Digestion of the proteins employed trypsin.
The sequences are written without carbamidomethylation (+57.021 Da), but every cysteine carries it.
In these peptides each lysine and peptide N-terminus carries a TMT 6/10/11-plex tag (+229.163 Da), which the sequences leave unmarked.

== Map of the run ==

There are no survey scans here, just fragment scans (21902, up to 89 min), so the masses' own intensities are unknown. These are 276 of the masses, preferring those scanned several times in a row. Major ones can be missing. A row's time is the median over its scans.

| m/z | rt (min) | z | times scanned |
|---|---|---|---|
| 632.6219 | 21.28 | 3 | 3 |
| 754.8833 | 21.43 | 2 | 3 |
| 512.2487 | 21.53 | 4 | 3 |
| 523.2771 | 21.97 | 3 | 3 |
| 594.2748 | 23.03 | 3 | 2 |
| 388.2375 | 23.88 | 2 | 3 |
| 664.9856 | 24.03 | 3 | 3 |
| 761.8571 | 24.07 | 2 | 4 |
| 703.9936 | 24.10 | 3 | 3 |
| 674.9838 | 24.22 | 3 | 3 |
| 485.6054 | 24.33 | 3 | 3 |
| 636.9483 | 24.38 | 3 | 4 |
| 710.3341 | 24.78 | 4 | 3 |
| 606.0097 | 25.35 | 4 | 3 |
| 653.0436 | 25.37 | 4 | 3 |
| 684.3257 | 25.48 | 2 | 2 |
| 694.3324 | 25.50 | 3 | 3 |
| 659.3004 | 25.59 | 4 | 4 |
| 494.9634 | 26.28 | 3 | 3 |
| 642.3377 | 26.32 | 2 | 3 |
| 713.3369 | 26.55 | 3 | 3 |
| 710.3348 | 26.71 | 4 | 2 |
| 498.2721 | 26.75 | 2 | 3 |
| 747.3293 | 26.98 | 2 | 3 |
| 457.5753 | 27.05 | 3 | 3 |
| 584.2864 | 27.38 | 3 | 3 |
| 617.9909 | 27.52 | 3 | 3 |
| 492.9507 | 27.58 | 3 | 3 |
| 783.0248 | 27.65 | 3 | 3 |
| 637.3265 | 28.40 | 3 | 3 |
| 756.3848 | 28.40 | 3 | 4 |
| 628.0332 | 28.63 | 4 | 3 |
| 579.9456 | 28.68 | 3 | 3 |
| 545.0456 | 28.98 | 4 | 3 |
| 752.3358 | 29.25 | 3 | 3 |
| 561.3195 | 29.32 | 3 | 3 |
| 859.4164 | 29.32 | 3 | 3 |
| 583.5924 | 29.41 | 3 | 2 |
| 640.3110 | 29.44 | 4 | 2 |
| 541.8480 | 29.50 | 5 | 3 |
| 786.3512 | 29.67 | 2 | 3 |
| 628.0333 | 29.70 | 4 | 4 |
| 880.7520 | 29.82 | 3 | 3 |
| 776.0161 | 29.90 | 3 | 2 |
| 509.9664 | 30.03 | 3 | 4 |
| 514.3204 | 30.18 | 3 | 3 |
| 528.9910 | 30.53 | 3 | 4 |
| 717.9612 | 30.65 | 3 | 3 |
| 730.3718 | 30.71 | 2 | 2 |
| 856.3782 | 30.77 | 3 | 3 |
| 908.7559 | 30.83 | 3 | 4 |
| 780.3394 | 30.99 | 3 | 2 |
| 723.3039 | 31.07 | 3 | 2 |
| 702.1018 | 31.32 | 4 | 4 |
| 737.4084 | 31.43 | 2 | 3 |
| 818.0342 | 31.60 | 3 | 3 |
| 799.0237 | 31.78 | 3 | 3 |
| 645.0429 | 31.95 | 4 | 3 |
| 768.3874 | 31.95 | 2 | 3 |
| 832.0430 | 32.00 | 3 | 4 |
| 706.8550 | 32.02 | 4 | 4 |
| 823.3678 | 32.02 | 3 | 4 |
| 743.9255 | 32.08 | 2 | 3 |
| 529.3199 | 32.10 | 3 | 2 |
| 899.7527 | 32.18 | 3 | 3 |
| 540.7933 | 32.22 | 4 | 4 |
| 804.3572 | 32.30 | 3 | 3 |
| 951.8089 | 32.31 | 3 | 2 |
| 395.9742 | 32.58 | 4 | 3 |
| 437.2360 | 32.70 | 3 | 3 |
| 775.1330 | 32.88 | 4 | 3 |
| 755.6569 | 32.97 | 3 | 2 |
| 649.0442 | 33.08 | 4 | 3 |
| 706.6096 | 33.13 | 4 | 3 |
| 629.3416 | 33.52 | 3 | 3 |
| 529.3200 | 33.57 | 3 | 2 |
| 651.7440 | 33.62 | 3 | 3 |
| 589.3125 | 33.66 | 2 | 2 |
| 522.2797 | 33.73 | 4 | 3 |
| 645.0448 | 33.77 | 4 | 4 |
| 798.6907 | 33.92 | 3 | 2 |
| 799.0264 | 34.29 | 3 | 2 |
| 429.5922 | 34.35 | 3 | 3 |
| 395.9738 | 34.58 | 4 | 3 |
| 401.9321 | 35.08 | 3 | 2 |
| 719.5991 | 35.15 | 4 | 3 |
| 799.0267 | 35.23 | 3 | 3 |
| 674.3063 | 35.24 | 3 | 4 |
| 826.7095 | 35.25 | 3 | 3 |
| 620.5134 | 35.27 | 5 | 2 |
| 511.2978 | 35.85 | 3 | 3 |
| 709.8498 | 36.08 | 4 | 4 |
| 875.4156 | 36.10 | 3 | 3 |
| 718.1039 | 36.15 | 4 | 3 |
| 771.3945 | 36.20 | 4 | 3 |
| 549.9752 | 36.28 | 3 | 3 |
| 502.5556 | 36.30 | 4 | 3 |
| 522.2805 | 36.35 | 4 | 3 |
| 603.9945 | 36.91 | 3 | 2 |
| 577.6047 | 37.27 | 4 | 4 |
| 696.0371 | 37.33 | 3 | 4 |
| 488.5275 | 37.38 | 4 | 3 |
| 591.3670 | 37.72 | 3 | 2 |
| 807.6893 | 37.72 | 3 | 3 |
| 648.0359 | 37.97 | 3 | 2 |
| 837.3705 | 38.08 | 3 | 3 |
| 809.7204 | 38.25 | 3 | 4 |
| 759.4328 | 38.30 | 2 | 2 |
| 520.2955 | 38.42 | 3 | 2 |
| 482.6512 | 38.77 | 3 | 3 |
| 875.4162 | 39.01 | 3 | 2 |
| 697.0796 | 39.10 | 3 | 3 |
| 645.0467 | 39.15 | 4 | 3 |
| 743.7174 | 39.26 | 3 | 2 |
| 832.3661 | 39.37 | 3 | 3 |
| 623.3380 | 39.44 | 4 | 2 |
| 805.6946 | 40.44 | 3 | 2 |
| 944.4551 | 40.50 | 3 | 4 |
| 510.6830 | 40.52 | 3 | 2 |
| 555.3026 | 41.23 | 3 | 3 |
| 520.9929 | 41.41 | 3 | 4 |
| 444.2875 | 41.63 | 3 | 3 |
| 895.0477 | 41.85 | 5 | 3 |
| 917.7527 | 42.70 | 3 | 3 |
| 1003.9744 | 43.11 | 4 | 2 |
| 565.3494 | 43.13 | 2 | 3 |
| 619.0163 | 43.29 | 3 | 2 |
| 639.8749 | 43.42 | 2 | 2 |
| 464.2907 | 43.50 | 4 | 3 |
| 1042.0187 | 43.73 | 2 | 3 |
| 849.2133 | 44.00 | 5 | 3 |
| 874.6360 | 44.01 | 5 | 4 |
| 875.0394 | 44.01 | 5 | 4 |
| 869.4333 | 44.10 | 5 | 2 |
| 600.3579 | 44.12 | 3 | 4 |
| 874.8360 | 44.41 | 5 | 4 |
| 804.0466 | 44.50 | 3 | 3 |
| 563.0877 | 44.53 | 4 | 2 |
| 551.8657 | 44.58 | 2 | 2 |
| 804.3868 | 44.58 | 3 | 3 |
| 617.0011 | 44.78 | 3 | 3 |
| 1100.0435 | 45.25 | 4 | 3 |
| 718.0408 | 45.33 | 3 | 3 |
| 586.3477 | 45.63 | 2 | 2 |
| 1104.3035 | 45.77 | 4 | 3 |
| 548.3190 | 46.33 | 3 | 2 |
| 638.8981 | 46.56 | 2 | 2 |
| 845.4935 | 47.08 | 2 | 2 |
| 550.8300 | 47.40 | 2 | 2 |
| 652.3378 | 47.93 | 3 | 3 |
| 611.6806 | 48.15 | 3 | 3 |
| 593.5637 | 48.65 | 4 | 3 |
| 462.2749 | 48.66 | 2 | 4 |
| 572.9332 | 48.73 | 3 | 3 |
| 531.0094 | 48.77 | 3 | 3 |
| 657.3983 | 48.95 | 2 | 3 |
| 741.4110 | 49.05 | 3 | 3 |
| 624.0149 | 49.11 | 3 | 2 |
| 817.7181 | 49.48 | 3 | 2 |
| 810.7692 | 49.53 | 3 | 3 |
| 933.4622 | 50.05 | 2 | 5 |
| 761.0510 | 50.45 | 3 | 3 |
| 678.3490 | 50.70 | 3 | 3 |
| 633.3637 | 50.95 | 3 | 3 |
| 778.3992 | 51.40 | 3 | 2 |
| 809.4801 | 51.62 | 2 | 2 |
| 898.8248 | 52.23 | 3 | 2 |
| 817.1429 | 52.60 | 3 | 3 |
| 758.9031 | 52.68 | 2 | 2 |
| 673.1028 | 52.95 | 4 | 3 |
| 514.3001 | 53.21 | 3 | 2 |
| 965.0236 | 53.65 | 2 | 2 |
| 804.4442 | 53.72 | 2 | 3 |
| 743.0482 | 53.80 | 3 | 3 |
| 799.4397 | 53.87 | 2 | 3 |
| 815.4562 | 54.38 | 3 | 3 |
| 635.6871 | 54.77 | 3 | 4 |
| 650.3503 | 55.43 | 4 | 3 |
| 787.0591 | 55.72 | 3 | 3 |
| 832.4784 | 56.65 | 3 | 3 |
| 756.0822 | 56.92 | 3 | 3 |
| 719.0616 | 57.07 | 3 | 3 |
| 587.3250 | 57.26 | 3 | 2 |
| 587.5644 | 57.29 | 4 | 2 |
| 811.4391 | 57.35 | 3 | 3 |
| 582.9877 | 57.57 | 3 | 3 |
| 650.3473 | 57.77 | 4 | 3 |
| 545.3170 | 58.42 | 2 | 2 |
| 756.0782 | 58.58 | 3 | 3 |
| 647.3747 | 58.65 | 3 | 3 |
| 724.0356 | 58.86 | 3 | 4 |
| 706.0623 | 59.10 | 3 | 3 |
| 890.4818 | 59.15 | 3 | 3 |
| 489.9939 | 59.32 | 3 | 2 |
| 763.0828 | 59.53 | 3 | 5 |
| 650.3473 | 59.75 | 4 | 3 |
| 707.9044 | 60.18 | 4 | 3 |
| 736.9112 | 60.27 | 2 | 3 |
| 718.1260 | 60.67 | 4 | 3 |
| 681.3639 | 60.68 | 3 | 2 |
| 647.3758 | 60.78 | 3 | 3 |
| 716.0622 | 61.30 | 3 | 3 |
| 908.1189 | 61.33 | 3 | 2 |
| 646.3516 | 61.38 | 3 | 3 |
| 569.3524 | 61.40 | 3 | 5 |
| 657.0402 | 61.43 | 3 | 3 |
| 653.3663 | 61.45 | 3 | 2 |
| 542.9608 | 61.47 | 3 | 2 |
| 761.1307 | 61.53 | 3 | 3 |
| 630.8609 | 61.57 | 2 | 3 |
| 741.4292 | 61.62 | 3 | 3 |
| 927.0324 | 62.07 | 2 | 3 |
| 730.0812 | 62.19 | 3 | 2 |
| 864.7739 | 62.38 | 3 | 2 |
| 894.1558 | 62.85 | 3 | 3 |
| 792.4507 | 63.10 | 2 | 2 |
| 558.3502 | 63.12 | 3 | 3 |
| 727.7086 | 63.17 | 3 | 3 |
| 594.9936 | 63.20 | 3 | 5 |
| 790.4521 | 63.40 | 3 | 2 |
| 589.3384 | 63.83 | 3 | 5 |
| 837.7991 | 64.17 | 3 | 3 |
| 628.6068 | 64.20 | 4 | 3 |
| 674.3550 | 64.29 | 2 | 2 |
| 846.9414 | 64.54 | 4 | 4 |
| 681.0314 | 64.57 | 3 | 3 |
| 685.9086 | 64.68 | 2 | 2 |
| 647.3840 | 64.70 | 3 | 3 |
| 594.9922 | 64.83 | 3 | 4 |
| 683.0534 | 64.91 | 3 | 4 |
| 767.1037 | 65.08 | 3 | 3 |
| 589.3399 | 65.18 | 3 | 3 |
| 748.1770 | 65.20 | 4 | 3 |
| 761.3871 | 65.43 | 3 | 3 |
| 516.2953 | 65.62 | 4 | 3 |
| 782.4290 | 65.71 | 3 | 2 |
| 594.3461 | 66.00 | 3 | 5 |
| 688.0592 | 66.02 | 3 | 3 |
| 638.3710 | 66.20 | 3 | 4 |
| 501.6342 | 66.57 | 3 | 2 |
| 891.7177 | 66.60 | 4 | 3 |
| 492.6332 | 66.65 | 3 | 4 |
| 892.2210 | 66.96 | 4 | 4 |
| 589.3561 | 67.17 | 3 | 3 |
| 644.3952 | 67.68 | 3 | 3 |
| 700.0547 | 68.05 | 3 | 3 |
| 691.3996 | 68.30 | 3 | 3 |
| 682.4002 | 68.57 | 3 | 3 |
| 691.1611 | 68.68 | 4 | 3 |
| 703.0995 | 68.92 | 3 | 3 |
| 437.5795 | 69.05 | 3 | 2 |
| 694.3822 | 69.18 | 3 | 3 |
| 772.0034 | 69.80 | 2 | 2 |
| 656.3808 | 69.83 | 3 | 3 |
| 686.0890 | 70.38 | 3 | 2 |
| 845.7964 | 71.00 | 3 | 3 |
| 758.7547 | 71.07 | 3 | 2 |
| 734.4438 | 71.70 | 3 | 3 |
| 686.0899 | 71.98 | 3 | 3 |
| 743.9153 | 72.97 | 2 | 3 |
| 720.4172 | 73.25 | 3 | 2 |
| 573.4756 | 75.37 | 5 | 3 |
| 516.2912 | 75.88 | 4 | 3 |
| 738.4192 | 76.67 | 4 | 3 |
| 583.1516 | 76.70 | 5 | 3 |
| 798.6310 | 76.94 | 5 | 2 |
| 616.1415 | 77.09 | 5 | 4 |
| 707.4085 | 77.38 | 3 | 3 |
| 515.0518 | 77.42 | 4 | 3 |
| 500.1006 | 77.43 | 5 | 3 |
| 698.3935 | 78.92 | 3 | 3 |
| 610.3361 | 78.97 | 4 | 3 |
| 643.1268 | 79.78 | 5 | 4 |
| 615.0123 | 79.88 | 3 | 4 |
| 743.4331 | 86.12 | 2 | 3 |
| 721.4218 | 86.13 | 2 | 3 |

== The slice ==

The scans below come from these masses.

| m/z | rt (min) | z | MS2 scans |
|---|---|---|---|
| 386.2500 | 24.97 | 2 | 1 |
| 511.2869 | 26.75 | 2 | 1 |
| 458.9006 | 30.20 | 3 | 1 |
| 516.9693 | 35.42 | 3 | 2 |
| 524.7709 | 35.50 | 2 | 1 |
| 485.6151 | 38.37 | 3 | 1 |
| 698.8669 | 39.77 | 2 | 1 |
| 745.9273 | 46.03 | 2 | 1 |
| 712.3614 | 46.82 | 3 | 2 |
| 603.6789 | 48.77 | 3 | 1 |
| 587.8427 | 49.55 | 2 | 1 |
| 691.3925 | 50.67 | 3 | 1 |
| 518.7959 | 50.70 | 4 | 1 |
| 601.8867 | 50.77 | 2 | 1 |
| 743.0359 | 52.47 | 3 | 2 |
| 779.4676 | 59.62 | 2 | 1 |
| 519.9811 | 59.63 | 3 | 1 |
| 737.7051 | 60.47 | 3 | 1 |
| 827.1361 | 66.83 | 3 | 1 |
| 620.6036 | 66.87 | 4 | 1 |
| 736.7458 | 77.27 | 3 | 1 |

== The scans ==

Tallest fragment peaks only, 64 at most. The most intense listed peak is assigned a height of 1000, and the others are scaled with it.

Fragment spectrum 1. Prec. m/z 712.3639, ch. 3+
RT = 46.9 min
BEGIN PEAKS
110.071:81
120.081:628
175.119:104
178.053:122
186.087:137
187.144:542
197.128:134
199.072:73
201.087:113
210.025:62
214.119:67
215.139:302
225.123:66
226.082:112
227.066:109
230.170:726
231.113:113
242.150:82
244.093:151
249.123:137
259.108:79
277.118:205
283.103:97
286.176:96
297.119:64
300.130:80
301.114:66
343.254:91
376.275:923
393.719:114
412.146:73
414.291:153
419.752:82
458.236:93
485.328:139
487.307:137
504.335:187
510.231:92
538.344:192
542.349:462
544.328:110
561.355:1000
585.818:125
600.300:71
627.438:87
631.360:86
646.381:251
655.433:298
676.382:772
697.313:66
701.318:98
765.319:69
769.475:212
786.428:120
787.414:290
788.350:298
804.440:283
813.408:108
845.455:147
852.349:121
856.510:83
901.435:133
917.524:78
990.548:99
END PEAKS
Best candidate: LAAGLNSENALSNEAM(ox)ER
Conf.: fairly high
Explained peaks: 175.119 y1 +R; 765.319 y6; 852.349 y7 +S; 343.254 b1 +L; 414.291 b2 +A; 485.328 b3 +A; 542.349 b4 +G; 655.433 b5 +L; 769.475 b6 +N; 856.510 b7 +S; 458.236 y4-CH4SO; 701.318 y6-CH4SO; 901.435 y8-CH4SO; 510.231 y9-NH3 2+; 788.350 y14-H2O 2+; 627.438 a5; 230.170 intact tag

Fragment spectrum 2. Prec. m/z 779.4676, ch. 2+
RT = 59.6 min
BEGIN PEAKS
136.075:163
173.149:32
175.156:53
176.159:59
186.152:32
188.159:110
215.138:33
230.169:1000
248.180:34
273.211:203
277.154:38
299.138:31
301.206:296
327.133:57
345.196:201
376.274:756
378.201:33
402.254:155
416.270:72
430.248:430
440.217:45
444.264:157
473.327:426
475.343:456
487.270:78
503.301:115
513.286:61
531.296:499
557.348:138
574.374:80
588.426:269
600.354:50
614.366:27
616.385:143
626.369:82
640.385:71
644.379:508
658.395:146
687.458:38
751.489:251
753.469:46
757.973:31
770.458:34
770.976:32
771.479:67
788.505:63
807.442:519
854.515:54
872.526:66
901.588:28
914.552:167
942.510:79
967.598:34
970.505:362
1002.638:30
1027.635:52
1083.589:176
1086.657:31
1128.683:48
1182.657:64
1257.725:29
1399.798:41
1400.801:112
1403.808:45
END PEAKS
Best candidate: AETLYYIVK
Conf.: high
Explained peaks: 376.274 y1 +K; 475.343 y2 +V; 588.426 y3 +I; 751.489 y4 +Y; 914.552 y5 +Y; 1027.635 y6 +L; 1128.683 y7 +T; 1257.725 y8 +E; 301.206 b1 +A; 430.248 b2 +E; 531.296 b3 +T; 644.379 b4 +L; 807.442 b5 +Y; 970.505 b6 +Y; 1083.589 b7 +I; 1182.657 b8 +V; 513.286 b3-H2O; 626.369 b4-H2O; 273.211 a1; 402.254 a2; 503.301 a3; 616.385 a4; 942.510 a6; 770.458 p-H2O 2+; 215.138 internal-TL; 277.154 internal-LY; 299.138 internal-YY-CO; 327.133 internal-YY; 378.201 internal-TLY; 440.217 internal-LYY; 136.075 imm. Y; 230.169 intact tag
Probable co-eluting peptide: DVLTITLTPK, charge 2, m/z 780.00; its peaks: 444.264 b2; 473.327 y2; 557.348 b3; 574.374 y3; 658.395 b4; 687.458 y4; 771.479 b5; 788.505 y5; 872.526 b6; 901.588 y6; 1002.638 y7; 1086.657 b8

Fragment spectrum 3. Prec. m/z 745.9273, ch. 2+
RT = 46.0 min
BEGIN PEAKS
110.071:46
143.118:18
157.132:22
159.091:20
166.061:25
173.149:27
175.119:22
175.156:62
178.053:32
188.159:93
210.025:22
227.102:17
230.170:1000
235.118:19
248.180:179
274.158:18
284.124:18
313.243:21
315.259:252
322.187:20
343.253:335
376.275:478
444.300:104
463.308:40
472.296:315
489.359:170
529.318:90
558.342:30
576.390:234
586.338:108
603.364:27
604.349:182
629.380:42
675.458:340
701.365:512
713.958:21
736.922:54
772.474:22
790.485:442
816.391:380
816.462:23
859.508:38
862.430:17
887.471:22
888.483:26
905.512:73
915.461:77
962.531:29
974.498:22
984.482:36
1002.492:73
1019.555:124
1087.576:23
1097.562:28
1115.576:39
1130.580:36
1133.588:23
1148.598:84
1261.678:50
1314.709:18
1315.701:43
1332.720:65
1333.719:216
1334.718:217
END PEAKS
Best candidate: LEEEGQSLK
Conf.: low
Explained peaks: 376.275 y1 +K; 489.359 y2 +L; 576.390 y3 +S; 1019.555 y7; 1148.598 y8 +E; 343.253 b1 +L; 472.296 b2 +E; 915.461 b6; 1002.492 b7 +S; 1115.576 b8 +L; 1130.580 y8-H2O; 984.482 b7-H2O; 1097.562 b8-H2O; 315.259 a1; 444.300 a2; 887.471 a6; 974.498 a7; 1087.576 a8; 736.922 p-H2O 2+; 230.170 intact tag

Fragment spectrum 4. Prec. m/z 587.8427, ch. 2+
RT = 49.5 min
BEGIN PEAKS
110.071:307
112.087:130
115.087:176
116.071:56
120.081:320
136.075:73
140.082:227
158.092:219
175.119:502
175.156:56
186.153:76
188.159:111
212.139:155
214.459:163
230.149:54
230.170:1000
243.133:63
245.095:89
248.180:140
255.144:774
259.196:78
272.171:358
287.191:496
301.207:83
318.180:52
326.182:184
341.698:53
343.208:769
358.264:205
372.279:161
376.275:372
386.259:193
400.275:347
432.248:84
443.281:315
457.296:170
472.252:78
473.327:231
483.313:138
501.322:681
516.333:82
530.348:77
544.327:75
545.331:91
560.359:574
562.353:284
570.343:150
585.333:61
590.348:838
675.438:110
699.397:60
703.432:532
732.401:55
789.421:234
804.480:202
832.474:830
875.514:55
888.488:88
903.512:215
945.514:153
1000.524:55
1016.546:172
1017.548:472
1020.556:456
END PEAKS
Best candidate: GVGFLEAPR
Conf.: high
Explained peaks: 175.119 y1 +R; 272.171 y2 +P; 343.208 y3 +A; 472.252 y4 +E; 585.333 y5 +L; 732.401 y6 +F; 789.421 y7 +G; 888.488 y8 +V; 287.191 b1 +G; 386.259 b2 +V; 443.281 b3 +G; 590.348 b4 +F; 703.432 b5 +L; 832.474 b6 +E; 903.512 b7 +A; 158.092 y1-NH3; 255.144 y2-NH3; 326.182 y3-NH3; 259.196 a1; 358.264 a2; 562.353 a4; 675.438 a5; 804.480 a6; 875.514 a7; 243.133 internal-LE; 318.180 internal-GFL; 112.087 imm. R-NH3; 120.081 imm. F; 230.170 intact tag

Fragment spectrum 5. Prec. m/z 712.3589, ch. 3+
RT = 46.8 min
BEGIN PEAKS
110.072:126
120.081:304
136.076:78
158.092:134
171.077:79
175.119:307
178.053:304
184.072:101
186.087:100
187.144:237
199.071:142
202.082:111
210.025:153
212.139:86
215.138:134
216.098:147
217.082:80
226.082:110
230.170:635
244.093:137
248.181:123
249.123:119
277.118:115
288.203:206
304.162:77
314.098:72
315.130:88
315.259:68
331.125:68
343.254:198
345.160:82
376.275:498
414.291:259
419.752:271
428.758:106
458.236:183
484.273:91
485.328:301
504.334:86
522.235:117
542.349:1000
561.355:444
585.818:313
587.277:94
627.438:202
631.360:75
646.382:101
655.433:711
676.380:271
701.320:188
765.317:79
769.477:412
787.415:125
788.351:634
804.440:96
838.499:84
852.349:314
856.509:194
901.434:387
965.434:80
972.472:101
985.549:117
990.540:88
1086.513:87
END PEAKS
Same precursor as scan 1 and at about the same time. Recurring here: that scan's b3, b4, b5, b6, b7, y1, y6 and y7.
Best candidate: LAAGLNSENALSNEAM(ox)ER
Conf.: high
Explained peaks: 175.119 y1 +R; 304.162 y2 +E; 522.235 y4 +AM(ox); 765.317 y6 +NE; 852.349 y7 +S; 965.434 y8 +L; 343.254 b1 +L; 414.291 b2 +A; 485.328 b3 +A; 542.349 b4 +G; 655.433 b5 +L; 769.477 b6 +N; 856.509 b7 +S; 985.549 b8 +E; 158.092 y1-NH3; 458.236 y4-CH4SO; 587.277 y5-CH4SO; 701.320 y6-CH4SO; 901.434 y8-CH4SO; 972.472 y9-CH4SO; 1086.513 y10-CH4SO; 788.351 y14-H2O 2+; 838.499 b7-H2O; 315.259 a1; 627.438 a5; 315.130 internal-ENA; 331.125 internal-NSE; 230.170 intact tag

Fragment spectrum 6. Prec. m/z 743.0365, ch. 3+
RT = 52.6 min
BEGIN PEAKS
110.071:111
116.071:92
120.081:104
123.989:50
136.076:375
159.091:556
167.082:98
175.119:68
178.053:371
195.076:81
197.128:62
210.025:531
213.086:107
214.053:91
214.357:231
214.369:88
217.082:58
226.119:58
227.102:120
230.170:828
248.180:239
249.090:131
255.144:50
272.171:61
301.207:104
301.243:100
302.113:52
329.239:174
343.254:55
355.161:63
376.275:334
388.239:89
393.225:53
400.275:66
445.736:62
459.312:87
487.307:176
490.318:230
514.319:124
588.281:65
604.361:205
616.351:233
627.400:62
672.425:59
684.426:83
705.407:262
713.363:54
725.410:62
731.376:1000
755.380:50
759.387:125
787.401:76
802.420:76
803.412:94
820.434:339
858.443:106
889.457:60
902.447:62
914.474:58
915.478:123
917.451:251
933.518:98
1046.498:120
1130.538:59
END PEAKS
Best candidate: ASVEDWETM(ox)IDTNNK
Conf.: high
Explained peaks: 376.275 y1 +K; 490.318 y2 +N; 604.361 y3 +N; 705.407 y4 +T; 820.434 y5 +D; 933.518 y6 +I; 301.207 b1 +A; 388.239 b2 +S; 487.307 b3 +V; 616.351 b4 +E; 731.376 b5 +D; 917.451 b6 +W; 1046.498 b7 +E; 802.420 y5-H2O; 803.412 y5-NH3; 713.363 b5-H2O; 459.312 a3; 889.457 a6; 217.082 internal-DT; 249.090 internal-TM(ox); 302.113 internal-DW; 159.091 imm. W; 230.170 intact tag

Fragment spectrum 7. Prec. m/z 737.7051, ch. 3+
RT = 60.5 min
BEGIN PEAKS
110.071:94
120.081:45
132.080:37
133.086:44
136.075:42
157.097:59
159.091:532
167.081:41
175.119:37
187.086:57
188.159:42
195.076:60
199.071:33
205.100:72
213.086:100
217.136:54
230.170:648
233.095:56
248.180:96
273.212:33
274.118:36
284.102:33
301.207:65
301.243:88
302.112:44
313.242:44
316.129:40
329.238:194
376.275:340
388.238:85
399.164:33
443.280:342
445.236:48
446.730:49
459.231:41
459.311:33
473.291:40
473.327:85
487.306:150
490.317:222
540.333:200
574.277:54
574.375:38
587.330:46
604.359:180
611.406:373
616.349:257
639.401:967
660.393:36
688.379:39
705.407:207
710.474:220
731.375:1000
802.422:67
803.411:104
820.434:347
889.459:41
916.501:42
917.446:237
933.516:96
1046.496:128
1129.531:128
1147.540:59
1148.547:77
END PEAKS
Against scan 6, the neutral mass is about 15.99 Da lighter. Recurring here: that scan's b6, b7, y1, y2, y3, y4, y5 and y6.
Best candidate: ASVEDWETMIDTNNK
Conf.: high
Explained peaks: 376.275 y1 +K; 490.317 y2 +N; 604.359 y3 +N; 705.407 y4 +T; 820.434 y5 +D; 933.516 y6 +I; 301.207 b1 +A; 388.238 b2 +S; 487.306 b3 +V; 616.349 b4 +E; 731.375 b5 +D; 917.446 b6 +W; 1046.496 b7 +E; 1147.540 b8 +T; 473.291 y2-NH3; 587.330 y3-NH3; 688.379 y4-NH3; 802.422 y5-H2O; 803.411 y5-NH3; 1129.531 b8-H2O; 273.212 a1; 459.311 a3; 889.459 a6; 205.100 internal-TM-CO; 233.095 internal-TM; 274.118 internal-DW-CO; 302.112 internal-DW; 316.129 internal-WE; 159.091 imm. W; 230.170 intact tag; 1148.547 b8 iso1

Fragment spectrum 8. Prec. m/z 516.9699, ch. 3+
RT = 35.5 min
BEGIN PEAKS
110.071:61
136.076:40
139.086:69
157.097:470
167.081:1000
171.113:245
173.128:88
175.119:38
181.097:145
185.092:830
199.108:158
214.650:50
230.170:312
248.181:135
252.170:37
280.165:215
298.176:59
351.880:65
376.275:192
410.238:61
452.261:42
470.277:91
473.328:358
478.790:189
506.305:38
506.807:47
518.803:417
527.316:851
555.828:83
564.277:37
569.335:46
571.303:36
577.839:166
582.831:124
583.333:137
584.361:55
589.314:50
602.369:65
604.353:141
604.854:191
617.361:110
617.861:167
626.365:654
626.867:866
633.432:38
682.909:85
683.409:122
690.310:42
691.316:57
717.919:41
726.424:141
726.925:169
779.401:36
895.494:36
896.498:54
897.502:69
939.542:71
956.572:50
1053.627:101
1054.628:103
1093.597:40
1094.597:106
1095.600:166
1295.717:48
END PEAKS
Best candidate: no confident match

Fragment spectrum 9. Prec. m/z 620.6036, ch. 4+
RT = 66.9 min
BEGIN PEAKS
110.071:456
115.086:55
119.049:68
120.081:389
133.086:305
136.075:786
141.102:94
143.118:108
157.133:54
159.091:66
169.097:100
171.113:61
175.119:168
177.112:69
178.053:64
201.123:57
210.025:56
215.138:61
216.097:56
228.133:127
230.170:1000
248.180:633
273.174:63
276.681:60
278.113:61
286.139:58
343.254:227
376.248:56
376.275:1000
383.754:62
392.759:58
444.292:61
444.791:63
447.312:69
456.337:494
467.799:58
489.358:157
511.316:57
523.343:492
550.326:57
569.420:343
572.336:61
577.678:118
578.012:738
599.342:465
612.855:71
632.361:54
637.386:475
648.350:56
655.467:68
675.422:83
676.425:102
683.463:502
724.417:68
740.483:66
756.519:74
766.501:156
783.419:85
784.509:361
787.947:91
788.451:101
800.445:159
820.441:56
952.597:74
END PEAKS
Best candidate: ILINTPASQGGIGDLYNFK
Conf.: high
Explained peaks: 376.275 y1 +K; 523.343 y2 +F; 637.386 y3 +N; 800.445 y4 +Y; 343.254 b1 +I; 456.337 b2 +L; 569.420 b3 +I; 683.463 b4 +N; 784.509 b5 +T; 952.597 b7 +PA; 783.419 y4-NH3; 648.350 y10-NH3 2+; 766.501 b5-H2O; 655.467 a4; 756.519 a5; 141.102 internal-PA-CO; 143.118 internal-GI-CO; 169.097 internal-PA; 171.113 internal-GI; 216.097 internal-NT; 228.133 internal-IN; 278.113 internal-YN; 286.139 internal-IGD; 120.081 imm. F; 136.075 imm. Y; 230.170 intact tag

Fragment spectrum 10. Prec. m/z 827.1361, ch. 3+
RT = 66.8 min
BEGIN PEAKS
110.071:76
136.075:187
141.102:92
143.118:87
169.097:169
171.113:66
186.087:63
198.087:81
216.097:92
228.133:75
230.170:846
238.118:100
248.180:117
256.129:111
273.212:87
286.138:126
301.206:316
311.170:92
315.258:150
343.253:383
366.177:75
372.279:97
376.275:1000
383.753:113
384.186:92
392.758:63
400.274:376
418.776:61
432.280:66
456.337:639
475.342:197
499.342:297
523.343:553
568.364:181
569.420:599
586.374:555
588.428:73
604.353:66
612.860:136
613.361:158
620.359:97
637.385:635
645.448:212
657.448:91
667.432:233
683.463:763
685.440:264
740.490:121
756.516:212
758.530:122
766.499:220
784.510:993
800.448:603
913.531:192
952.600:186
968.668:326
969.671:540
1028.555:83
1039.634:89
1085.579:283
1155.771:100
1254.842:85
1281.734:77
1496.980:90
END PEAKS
Same neutral mass as scan 9, in a different charge state and at about the same time. Shared peaks include scan 9's b3, b4, b5, b7, y1, y2, y3 and y4.
Best candidate: ILINTPASQGGIGDLYNFK
Conf.: high
Explained peaks: 376.275 y1 +K; 523.343 y2 +F; 637.385 y3 +N; 800.448 y4 +Y; 913.531 y5 +L; 1028.555 y6 +D; 1085.579 y7 +G; 343.253 b1 +I; 456.337 b2 +L; 569.420 b3 +I; 683.463 b4 +N; 784.510 b5 +T; 952.600 b7 +PA; 1039.634 b8 +S; 1281.734 b11 +QGG; 620.359 y3-NH3; 766.499 b5-H2O; 315.258 a1; 756.516 a5; 141.102 internal-PA-CO; 143.118 internal-GI-CO; 169.097 internal-PA; 171.113 internal-GI; 186.087 internal-QG; 198.087 internal-NT-H2O; 216.097 internal-NT; 228.133 internal-IN; 238.118 internal-PAS-H2O; 256.129 internal-PAS; 286.138 internal-IGD; 384.186 internal-NTPA; 136.075 imm. Y; 230.170 intact tag
Probable co-eluting peptide: AVVSVPIIGIVK, charge 2, m/z 827.06; its peaks: 400.274 b2; 475.342 y2; 499.342 b3; 586.374 b4; 588.428 y3; 645.448 y4; 685.440 b5; 758.530 y5; 968.668 y7

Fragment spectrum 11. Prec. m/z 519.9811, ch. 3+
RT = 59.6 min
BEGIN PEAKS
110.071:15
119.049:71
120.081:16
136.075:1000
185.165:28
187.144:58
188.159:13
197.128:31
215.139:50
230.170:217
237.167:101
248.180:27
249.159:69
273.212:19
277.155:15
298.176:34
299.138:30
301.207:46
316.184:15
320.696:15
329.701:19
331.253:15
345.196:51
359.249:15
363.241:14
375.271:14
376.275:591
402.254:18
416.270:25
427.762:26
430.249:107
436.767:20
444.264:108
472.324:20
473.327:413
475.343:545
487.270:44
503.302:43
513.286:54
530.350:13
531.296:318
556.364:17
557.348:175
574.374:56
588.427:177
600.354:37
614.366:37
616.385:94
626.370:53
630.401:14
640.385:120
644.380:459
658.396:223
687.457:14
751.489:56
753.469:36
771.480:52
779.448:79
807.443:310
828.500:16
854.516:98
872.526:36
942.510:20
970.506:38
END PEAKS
Same neutral mass as scan 2, at another charge and at about the same time. Recurring here: that scan's b3, b4, b5, b6, y1, y2, y3 and y4.
Best candidate: AETLYYIVK
Conf.: high
Explained peaks: 376.275 y1 +K; 475.343 y2 +V; 588.427 y3 +I; 751.489 y4 +Y; 301.207 b1 +A; 430.249 b2 +E; 531.296 b3 +T; 644.380 b4 +L; 807.443 b5 +Y; 970.506 b6 +Y; 359.249 y1-NH3; 513.286 b3-H2O; 626.370 b4-H2O; 273.212 a1; 402.254 a2; 503.302 a3; 616.385 a4; 779.448 a5; 942.510 a6; 187.144 internal-TL-CO; 197.128 internal-TL-H2O; 215.139 internal-TL; 249.159 internal-LY-CO; 277.155 internal-LY; 136.075 imm. Y; 230.170 intact tag

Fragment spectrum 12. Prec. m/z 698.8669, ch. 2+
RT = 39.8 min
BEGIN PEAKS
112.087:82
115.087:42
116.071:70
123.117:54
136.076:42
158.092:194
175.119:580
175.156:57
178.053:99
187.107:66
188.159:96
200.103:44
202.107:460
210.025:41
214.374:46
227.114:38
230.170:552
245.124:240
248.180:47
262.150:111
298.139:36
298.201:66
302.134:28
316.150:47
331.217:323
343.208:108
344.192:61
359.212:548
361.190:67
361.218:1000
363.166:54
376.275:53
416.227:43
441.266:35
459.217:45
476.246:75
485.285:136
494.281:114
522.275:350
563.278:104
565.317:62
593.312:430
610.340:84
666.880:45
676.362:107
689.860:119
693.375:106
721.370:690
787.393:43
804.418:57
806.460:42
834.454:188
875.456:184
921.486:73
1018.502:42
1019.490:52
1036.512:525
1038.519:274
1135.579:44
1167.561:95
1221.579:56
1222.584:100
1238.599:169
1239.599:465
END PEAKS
Best candidate: EYAQLSDVSR
Conf.: high
Explained peaks: 175.119 y1 +R; 262.150 y2 +S; 361.218 y3 +V; 476.246 y4 +D; 563.278 y5 +S; 676.362 y6 +L; 804.418 y7 +Q; 875.456 y8 +A; 1038.519 y9 +Y; 359.212 b1 +E; 522.275 b2 +Y; 593.312 b3 +A; 721.370 b4 +Q; 834.454 b5 +L; 921.486 b6 +S; 1036.512 b7 +D; 1135.579 b8 +V; 158.092 y1-NH3; 245.124 y2-NH3; 343.208 y3-H2O; 344.192 y3-NH3; 459.217 y4-NH3; 787.393 y7-NH3; 1018.502 b7-H2O; 1019.490 b7-NH3; 331.217 a1; 494.281 a2; 565.317 a3; 693.375 a4; 806.460 a5; 689.860 p-H2O 2+; 187.107 internal-VS; 200.103 internal-AQ; 298.139 internal-LSD-H2O; 302.134 internal-SDV; 316.150 internal-LSD; 363.166 internal-YAQ; 112.087 imm. R-NH3; 136.076 imm. Y; 230.170 intact tag

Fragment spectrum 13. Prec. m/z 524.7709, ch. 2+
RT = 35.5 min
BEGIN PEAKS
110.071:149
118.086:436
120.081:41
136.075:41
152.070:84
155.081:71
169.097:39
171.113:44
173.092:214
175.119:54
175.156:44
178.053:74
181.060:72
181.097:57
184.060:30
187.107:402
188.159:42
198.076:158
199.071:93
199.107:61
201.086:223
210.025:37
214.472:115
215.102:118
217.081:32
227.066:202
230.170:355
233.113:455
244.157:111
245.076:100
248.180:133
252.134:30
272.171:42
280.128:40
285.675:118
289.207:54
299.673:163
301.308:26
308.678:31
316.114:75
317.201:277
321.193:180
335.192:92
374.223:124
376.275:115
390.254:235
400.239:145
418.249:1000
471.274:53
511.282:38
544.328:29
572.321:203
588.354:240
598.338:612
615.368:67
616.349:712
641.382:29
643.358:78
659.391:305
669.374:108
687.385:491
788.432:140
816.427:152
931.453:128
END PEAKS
Best candidate: STPTAEDV
Conf.: high
Explained peaks: 118.086 y1 +V; 233.113 y2 +D; 317.201 b1 +S; 418.249 b2 +T; 616.349 b4 +PT; 687.385 b5 +A; 816.427 b6 +E; 931.453 b7 +D; 215.102 y2-H2O; 400.239 b2-H2O; 598.338 b4-H2O; 669.374 b5-H2O; 289.207 a1; 390.254 a2; 588.354 a4; 659.391 a5; 788.432 a6; 155.081 internal-TA-H2O; 171.113 internal-TP-CO; 173.092 internal-TA; 181.097 internal-TP-H2O; 199.107 internal-TP; 201.086 internal-AE; 217.081 internal-ED-CO; 227.066 internal-ED-H2O; 245.076 internal-ED; 316.114 internal-AED; 230.170 intact tag

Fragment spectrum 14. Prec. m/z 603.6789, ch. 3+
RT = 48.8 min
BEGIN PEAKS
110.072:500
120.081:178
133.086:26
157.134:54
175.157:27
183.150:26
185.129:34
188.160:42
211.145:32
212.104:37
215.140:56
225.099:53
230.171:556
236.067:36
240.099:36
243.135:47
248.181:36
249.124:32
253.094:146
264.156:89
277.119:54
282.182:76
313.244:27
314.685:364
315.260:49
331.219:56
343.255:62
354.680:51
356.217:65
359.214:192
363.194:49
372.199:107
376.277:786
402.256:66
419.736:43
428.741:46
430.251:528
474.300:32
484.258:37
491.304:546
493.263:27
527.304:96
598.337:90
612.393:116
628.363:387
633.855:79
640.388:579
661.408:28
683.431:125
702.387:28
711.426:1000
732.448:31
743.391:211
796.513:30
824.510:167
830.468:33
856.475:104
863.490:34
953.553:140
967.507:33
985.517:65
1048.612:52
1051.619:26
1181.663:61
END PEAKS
Best candidate: EAPLAIELDHDK
Conf.: high
Explained peaks: 376.277 y1 +K; 491.304 y2 +D; 628.363 y3 +H; 314.685 y3 2+; 743.391 y4 +D; 372.199 y4 2+; 856.475 y5 +L; 428.741 y5 2+; 985.517 y6 +E; 493.263 y6 2+; 359.214 b1 +E; 430.251 b2 +A; 527.304 b3 +P; 640.388 b4 +L; 711.426 b5 +A; 824.510 b6 +I; 953.553 b7 +E; 1181.663 b9 +LD; 363.194 y4-H2O 2+; 419.736 y5-H2O 2+; 967.507 y6-H2O; 484.258 y6-H2O 2+; 331.219 a1; 402.256 a2; 612.393 a4; 683.431 a5; 796.513 a6; 157.134 internal-LA-CO; 183.150 internal-PL-CO; 185.129 internal-LA; 211.145 internal-PL; 215.140 internal-IE-CO; 225.099 internal-DH-CO; 243.135 internal-IE; 253.094 internal-DH; 282.182 internal-APL; 356.217 internal-IEL; 110.072 imm. H; 230.171 intact tag

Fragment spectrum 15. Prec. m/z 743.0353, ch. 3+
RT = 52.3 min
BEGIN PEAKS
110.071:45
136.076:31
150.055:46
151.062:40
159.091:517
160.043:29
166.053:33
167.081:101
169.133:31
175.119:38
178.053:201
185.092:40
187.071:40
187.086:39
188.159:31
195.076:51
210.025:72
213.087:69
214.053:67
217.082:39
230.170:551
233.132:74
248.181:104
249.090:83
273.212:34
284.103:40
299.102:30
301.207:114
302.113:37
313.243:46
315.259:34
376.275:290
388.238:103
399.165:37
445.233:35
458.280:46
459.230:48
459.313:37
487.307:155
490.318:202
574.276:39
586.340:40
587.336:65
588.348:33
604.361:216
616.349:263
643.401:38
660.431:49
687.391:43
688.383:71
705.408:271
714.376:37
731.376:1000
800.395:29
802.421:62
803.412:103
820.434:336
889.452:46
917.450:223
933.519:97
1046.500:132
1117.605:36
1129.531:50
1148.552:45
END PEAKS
The same precursor as scan 6 and at about the same time. Recurring here: that scan's b6, b7, y1, y2, y3, y4, y5 and y6.
Best candidate: ASVEDWETM(ox)IDTNNK
Conf.: high
Explained peaks: 376.275 y1 +K; 490.318 y2 +N; 604.361 y3 +N; 705.408 y4 +T; 820.434 y5 +D; 933.519 y6 +I; 301.207 b1 +A; 388.238 b2 +S; 487.307 b3 +V; 616.349 b4 +E; 731.376 b5 +D; 917.450 b6 +W; 1046.500 b7 +E; 587.336 y3-NH3; 687.391 y4-H2O; 688.383 y4-NH3; 802.421 y5-H2O; 803.412 y5-NH3; 1117.605 y8-CH4SO; 1129.531 b8-H2O; 273.212 a1; 459.313 a3; 217.082 internal-DT; 249.090 internal-TM(ox); 302.113 internal-DW; 159.091 imm. W; 230.170 intact tag

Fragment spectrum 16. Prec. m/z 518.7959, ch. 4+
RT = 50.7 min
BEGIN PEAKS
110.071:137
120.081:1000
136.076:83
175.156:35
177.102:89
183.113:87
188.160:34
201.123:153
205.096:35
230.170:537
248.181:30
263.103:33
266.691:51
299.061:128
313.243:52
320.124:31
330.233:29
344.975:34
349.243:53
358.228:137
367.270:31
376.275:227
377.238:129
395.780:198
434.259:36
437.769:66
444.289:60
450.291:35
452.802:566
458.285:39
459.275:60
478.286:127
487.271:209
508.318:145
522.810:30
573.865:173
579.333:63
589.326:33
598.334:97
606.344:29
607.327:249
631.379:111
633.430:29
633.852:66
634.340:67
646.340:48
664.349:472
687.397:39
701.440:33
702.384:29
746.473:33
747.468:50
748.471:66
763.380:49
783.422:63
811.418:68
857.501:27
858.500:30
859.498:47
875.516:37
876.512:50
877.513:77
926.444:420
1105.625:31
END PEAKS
Best candidate: FTEGFDIENGKK
Conf.: high
Explained peaks: 376.275 y1 +K; 367.270 y2 2+ +K; 395.780 y3 2+ +G; 452.802 y4 2+ +N; 573.865 y6 2+ +IE; 631.379 y7 2+ +D; 377.238 b1 +F; 478.286 b2 +T; 607.327 b3 +E; 664.349 b4 +G; 811.418 b5 +F; 926.444 b6 +D; 444.289 y4-NH3 2+; 508.318 y5-H2O 2+; 646.340 b4-H2O; 349.243 a1; 450.291 a2; 579.333 a3; 783.422 a5; 177.102 internal-GF-CO; 205.096 internal-GF; 263.103 internal-FD; 320.124 internal-GFD; 120.081 imm. F; 230.170 intact tag

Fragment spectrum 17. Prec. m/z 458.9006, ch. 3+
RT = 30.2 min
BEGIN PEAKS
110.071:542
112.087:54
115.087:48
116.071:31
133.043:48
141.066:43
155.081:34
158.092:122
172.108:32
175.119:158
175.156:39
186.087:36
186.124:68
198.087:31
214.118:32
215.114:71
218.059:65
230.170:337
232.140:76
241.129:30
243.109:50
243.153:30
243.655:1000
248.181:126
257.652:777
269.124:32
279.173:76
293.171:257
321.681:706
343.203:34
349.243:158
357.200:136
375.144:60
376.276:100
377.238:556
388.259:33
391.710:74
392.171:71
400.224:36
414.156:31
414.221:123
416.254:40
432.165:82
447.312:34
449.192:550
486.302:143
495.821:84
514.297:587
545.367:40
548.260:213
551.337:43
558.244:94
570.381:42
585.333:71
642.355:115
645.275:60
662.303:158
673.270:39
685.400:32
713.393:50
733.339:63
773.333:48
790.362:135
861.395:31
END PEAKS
Best candidate: FHAGANVGCGR
Conf.: high
Explained peaks: 175.119 y1 +R; 232.140 y2 +G; 392.171 y3 +C; 449.192 y4 +G; 548.260 y5 +V; 662.303 y6 +N; 733.339 y7 +A; 790.362 y8 +G; 861.395 y9 +A; 377.238 b1 +F; 514.297 b2 +H; 257.652 b2 2+; 585.333 b3 +A; 293.171 b3 2+; 642.355 b4 +G; 321.681 b4 2+; 713.393 b5 +A; 357.200 b5 2+; 414.221 b6 2+ +N; 158.092 y1-NH3; 215.114 y2-NH3; 375.144 y3-NH3; 432.165 y4-NH3; 645.275 y6-NH3; 773.333 y8-NH3; 349.243 a1; 486.302 a2; 685.400 a5; 186.087 internal-AN; 186.124 internal-NV-CO; 214.118 internal-NV; 218.059 internal-GC; 243.109 internal-GAN; 110.071 imm. H; 112.087 imm. R-NH3; 133.043 imm. C(cam); 230.170 intact tag

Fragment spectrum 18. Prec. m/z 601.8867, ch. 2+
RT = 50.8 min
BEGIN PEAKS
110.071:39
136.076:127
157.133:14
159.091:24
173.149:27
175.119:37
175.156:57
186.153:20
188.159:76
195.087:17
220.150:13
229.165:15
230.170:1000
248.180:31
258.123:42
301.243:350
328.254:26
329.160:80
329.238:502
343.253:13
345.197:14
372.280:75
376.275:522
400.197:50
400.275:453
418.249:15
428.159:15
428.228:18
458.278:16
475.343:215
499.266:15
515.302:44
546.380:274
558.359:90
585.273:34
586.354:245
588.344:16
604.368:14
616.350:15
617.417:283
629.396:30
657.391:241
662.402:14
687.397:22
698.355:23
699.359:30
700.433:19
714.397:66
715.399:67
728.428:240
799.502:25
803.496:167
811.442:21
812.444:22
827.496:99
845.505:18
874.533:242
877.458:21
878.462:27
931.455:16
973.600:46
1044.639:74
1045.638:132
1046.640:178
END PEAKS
Best candidate: VAWAAVK
Conf.: high
Explained peaks: 376.275 y1 +K; 475.343 y2 +V; 546.380 y3 +A; 617.417 y4 +A; 803.496 y5 +W; 874.533 y6 +A; 329.238 b1 +V; 400.275 b2 +A; 586.354 b3 +W; 657.391 b4 +A; 728.428 b5 +A; 827.496 b6 +V; 301.243 a1; 372.280 a2; 558.359 a3; 629.396 a4; 700.433 a5; 799.502 a6; 258.123 internal-AW; 329.160 internal-AWA; 400.197 internal-AWAA; 428.228 internal-WAAV; 159.091 imm. W; 230.170 intact tag
Probable co-eluting peptide: DIGAQYIIIGHSER, charge 3, m/z 601.00; its peaks: 175.119 y1; 458.278 b2; 515.302 b3; 585.273 y5; 698.355 y6; 714.397 b5; 811.442 y7; 877.458 b6

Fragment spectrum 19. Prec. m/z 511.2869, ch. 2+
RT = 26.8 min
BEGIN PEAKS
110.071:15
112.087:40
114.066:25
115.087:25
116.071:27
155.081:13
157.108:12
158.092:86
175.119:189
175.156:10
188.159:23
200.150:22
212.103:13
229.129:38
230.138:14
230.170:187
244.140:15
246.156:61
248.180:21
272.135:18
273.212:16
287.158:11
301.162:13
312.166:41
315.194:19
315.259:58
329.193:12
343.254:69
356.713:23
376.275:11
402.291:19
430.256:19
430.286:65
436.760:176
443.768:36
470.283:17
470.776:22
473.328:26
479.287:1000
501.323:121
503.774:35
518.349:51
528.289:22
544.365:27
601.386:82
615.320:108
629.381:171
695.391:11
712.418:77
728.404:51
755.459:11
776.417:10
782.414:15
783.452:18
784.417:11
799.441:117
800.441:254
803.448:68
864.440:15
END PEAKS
Best candidate: LSAQM(ox)AR
Conf.: high
Explained peaks: 175.119 y1 +R; 246.156 y2 +A; 343.254 b1 +L; 430.286 b2 +S; 501.323 b3 +A; 629.381 b4 +Q; 776.417 b5 +M(ox); 157.108 y1-H2O; 158.092 y1-NH3; 229.129 y2-NH3; 329.193 y3-CH4SO; 528.289 y5-CH4SO; 615.320 y6-CH4SO; 712.418 b5-CH4SO; 783.452 b6-CH4SO; 315.259 a1; 402.291 a2; 473.328 a3; 601.386 a4; 479.287 p-CH4SO 2+; 112.087 imm. R-NH3; 230.170 intact tag

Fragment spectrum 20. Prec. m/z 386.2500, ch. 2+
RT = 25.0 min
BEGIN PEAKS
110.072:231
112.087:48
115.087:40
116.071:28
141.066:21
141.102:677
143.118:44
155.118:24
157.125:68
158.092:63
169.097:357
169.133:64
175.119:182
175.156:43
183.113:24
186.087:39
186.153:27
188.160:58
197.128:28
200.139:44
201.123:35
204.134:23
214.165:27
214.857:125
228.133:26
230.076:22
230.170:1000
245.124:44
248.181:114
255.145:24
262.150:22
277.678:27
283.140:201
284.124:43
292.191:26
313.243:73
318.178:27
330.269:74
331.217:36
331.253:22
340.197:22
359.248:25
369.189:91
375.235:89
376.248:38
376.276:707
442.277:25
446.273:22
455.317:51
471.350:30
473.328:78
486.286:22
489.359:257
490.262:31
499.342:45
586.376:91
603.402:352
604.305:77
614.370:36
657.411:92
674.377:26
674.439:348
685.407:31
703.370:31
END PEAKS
Best candidate: unknown

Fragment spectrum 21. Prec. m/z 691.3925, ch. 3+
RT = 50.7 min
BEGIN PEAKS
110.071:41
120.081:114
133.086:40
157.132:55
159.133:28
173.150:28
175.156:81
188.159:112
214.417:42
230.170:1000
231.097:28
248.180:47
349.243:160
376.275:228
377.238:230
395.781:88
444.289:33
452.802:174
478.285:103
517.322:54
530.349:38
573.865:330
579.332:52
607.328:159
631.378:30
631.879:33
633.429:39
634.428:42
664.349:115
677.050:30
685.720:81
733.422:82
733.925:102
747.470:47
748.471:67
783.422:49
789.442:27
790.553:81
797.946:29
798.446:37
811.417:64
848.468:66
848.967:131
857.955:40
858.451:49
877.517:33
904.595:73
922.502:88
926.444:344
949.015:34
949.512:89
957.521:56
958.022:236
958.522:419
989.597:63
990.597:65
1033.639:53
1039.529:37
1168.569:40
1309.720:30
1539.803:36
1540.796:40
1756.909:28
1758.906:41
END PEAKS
Same neutral mass as scan 16, at another charge and at about the same time. The peaks in common include scan 16's b4, b5, b6, y1, y3 2+, y4 2+, y6 2+ and y7 2+.
Best candidate: FTEGFDIENGKK
Conf.: high
Explained peaks: 376.275 y1 +K; 790.553 y3 +GK; 395.781 y3 2+; 904.595 y4 +N; 452.802 y4 2+; 1033.639 y5 +E; 517.322 y5 2+; 573.865 y6 2+ +I; 631.378 y7 2+ +D; 733.422 y9 2+ +GF; 797.946 y10 2+ +E; 848.468 y11 2+ +T; 377.238 b1 +F; 478.285 b2 +T; 607.328 b3 +E; 664.349 b4 +G; 811.417 b5 +F; 926.444 b6 +D; 1039.529 b7 +I; 1168.569 b8 +E; 444.289 y4-NH3 2+; 349.243 a1; 579.332 a3; 783.422 a5; 685.720 p-NH3 3+; 231.097 internal-TE; 120.081 imm. F; 230.170 intact tag; 631.879 y7 2+ iso1; 733.925 y9 2+ iso1; 798.446 y10 2+ iso1; 848.967 y11 2+ iso1

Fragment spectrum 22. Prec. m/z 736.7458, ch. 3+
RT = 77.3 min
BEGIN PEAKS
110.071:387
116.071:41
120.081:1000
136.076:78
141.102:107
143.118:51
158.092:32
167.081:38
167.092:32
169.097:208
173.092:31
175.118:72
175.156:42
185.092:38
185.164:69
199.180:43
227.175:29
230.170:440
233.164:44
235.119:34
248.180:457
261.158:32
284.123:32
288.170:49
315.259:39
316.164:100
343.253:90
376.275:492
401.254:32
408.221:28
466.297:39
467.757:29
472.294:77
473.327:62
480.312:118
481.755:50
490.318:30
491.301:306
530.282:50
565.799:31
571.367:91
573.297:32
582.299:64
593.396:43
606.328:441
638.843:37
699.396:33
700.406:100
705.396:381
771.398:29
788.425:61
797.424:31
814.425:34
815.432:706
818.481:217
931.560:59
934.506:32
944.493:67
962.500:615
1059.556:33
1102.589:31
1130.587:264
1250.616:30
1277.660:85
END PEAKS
Best candidate: IEVEDFPAFILVDDK
Conf.: high
Explained peaks: 376.275 y1 +K; 491.301 y2 +D; 606.328 y3 +D; 705.396 y4 +V; 818.481 y5 +L; 931.560 y6 +I; 343.253 b1 +I; 472.294 b2 +E; 571.367 b3 +V; 700.406 b4 +E; 815.432 b5 +D; 962.500 b6 +F; 1059.556 b7 +P; 1130.587 b8 +A; 1277.660 b9 +F; 797.424 b5-H2O; 944.493 b6-H2O; 315.259 a1; 934.506 a6; 1102.589 a8; 141.102 internal-PA-CO; 169.097 internal-PA; 199.180 internal-IL-CO; 227.175 internal-IL; 233.164 internal-FI-CO; 261.158 internal-FI; 316.164 internal-FPA; 120.081 imm. F; 230.170 intact tag

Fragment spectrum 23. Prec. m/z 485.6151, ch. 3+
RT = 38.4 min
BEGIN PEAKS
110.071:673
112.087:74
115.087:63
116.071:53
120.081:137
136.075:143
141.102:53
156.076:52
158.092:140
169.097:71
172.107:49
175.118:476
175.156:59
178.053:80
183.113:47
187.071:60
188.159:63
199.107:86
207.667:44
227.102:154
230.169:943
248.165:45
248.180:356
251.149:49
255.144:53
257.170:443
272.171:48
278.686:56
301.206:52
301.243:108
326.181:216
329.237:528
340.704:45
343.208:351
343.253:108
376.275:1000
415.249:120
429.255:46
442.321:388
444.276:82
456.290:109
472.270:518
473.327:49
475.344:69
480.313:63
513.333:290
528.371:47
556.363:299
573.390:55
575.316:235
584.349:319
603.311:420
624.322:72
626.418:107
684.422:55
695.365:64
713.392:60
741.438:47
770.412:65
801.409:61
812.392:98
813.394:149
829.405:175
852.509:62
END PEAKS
Best candidate: VINQGEGAIPAR selected as M+1
Conf.: fairly high
Explained peaks: 175.118 y1 +R; 343.208 y3 +PA; 172.107 y3 2+; 456.290 y4 +I; 584.349 y6 +GA; 713.392 y7 +E; 770.412 y8 +G; 329.237 b1 +V; 442.321 b2 +I; 556.363 b3 +N; 684.422 b4 +Q; 741.438 b5 +G; 158.092 y1-NH3; 326.181 y3-NH3; 301.243 a1; 528.371 a3; 112.087 imm. R-NH3; 230.169 intact tag
Probable co-eluting peptide: ANGMPELHK, charge 3, m/z 485.61; its peaks: 376.275 y1; 415.249 b2; 472.270 b3; 513.333 y2; 603.311 b4; 626.418 y3; 829.405 b6; 852.509 y5

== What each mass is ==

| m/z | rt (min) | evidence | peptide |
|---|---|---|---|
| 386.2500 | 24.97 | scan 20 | unassigned |
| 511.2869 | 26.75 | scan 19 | LSAQM(ox)AR |
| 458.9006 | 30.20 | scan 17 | FHAGANVGCGR |
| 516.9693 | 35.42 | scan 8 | unassigned |
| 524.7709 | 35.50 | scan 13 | STPTAEDV |
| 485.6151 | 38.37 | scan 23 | VINQGEGAIPAR selected as M+1 |
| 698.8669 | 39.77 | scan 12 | EYAQLSDVSR |
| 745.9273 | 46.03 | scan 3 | LEEEGQSLK (uncertain) |
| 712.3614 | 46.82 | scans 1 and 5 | LAAGLNSENALSNEAM(ox)ER |
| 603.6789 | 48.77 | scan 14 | EAPLAIELDHDK |
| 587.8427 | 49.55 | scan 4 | GVGFLEAPR |
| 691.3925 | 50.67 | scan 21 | FTEGFDIENGKK |
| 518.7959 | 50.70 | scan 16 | FTEGFDIENGKK |
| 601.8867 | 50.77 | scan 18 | VAWAAVK |
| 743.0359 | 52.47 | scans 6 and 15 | ASVEDWETM(ox)IDTNNK |
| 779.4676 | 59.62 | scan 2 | AETLYYIVK |
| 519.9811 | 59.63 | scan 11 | AETLYYIVK |
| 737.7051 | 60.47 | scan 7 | ASVEDWETMIDTNNK |
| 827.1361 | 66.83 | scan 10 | ILINTPASQGGIGDLYNFK |
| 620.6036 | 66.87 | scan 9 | ILINTPASQGGIGDLYNFK |
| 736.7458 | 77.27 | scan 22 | IEVEDFPAFILVDDK |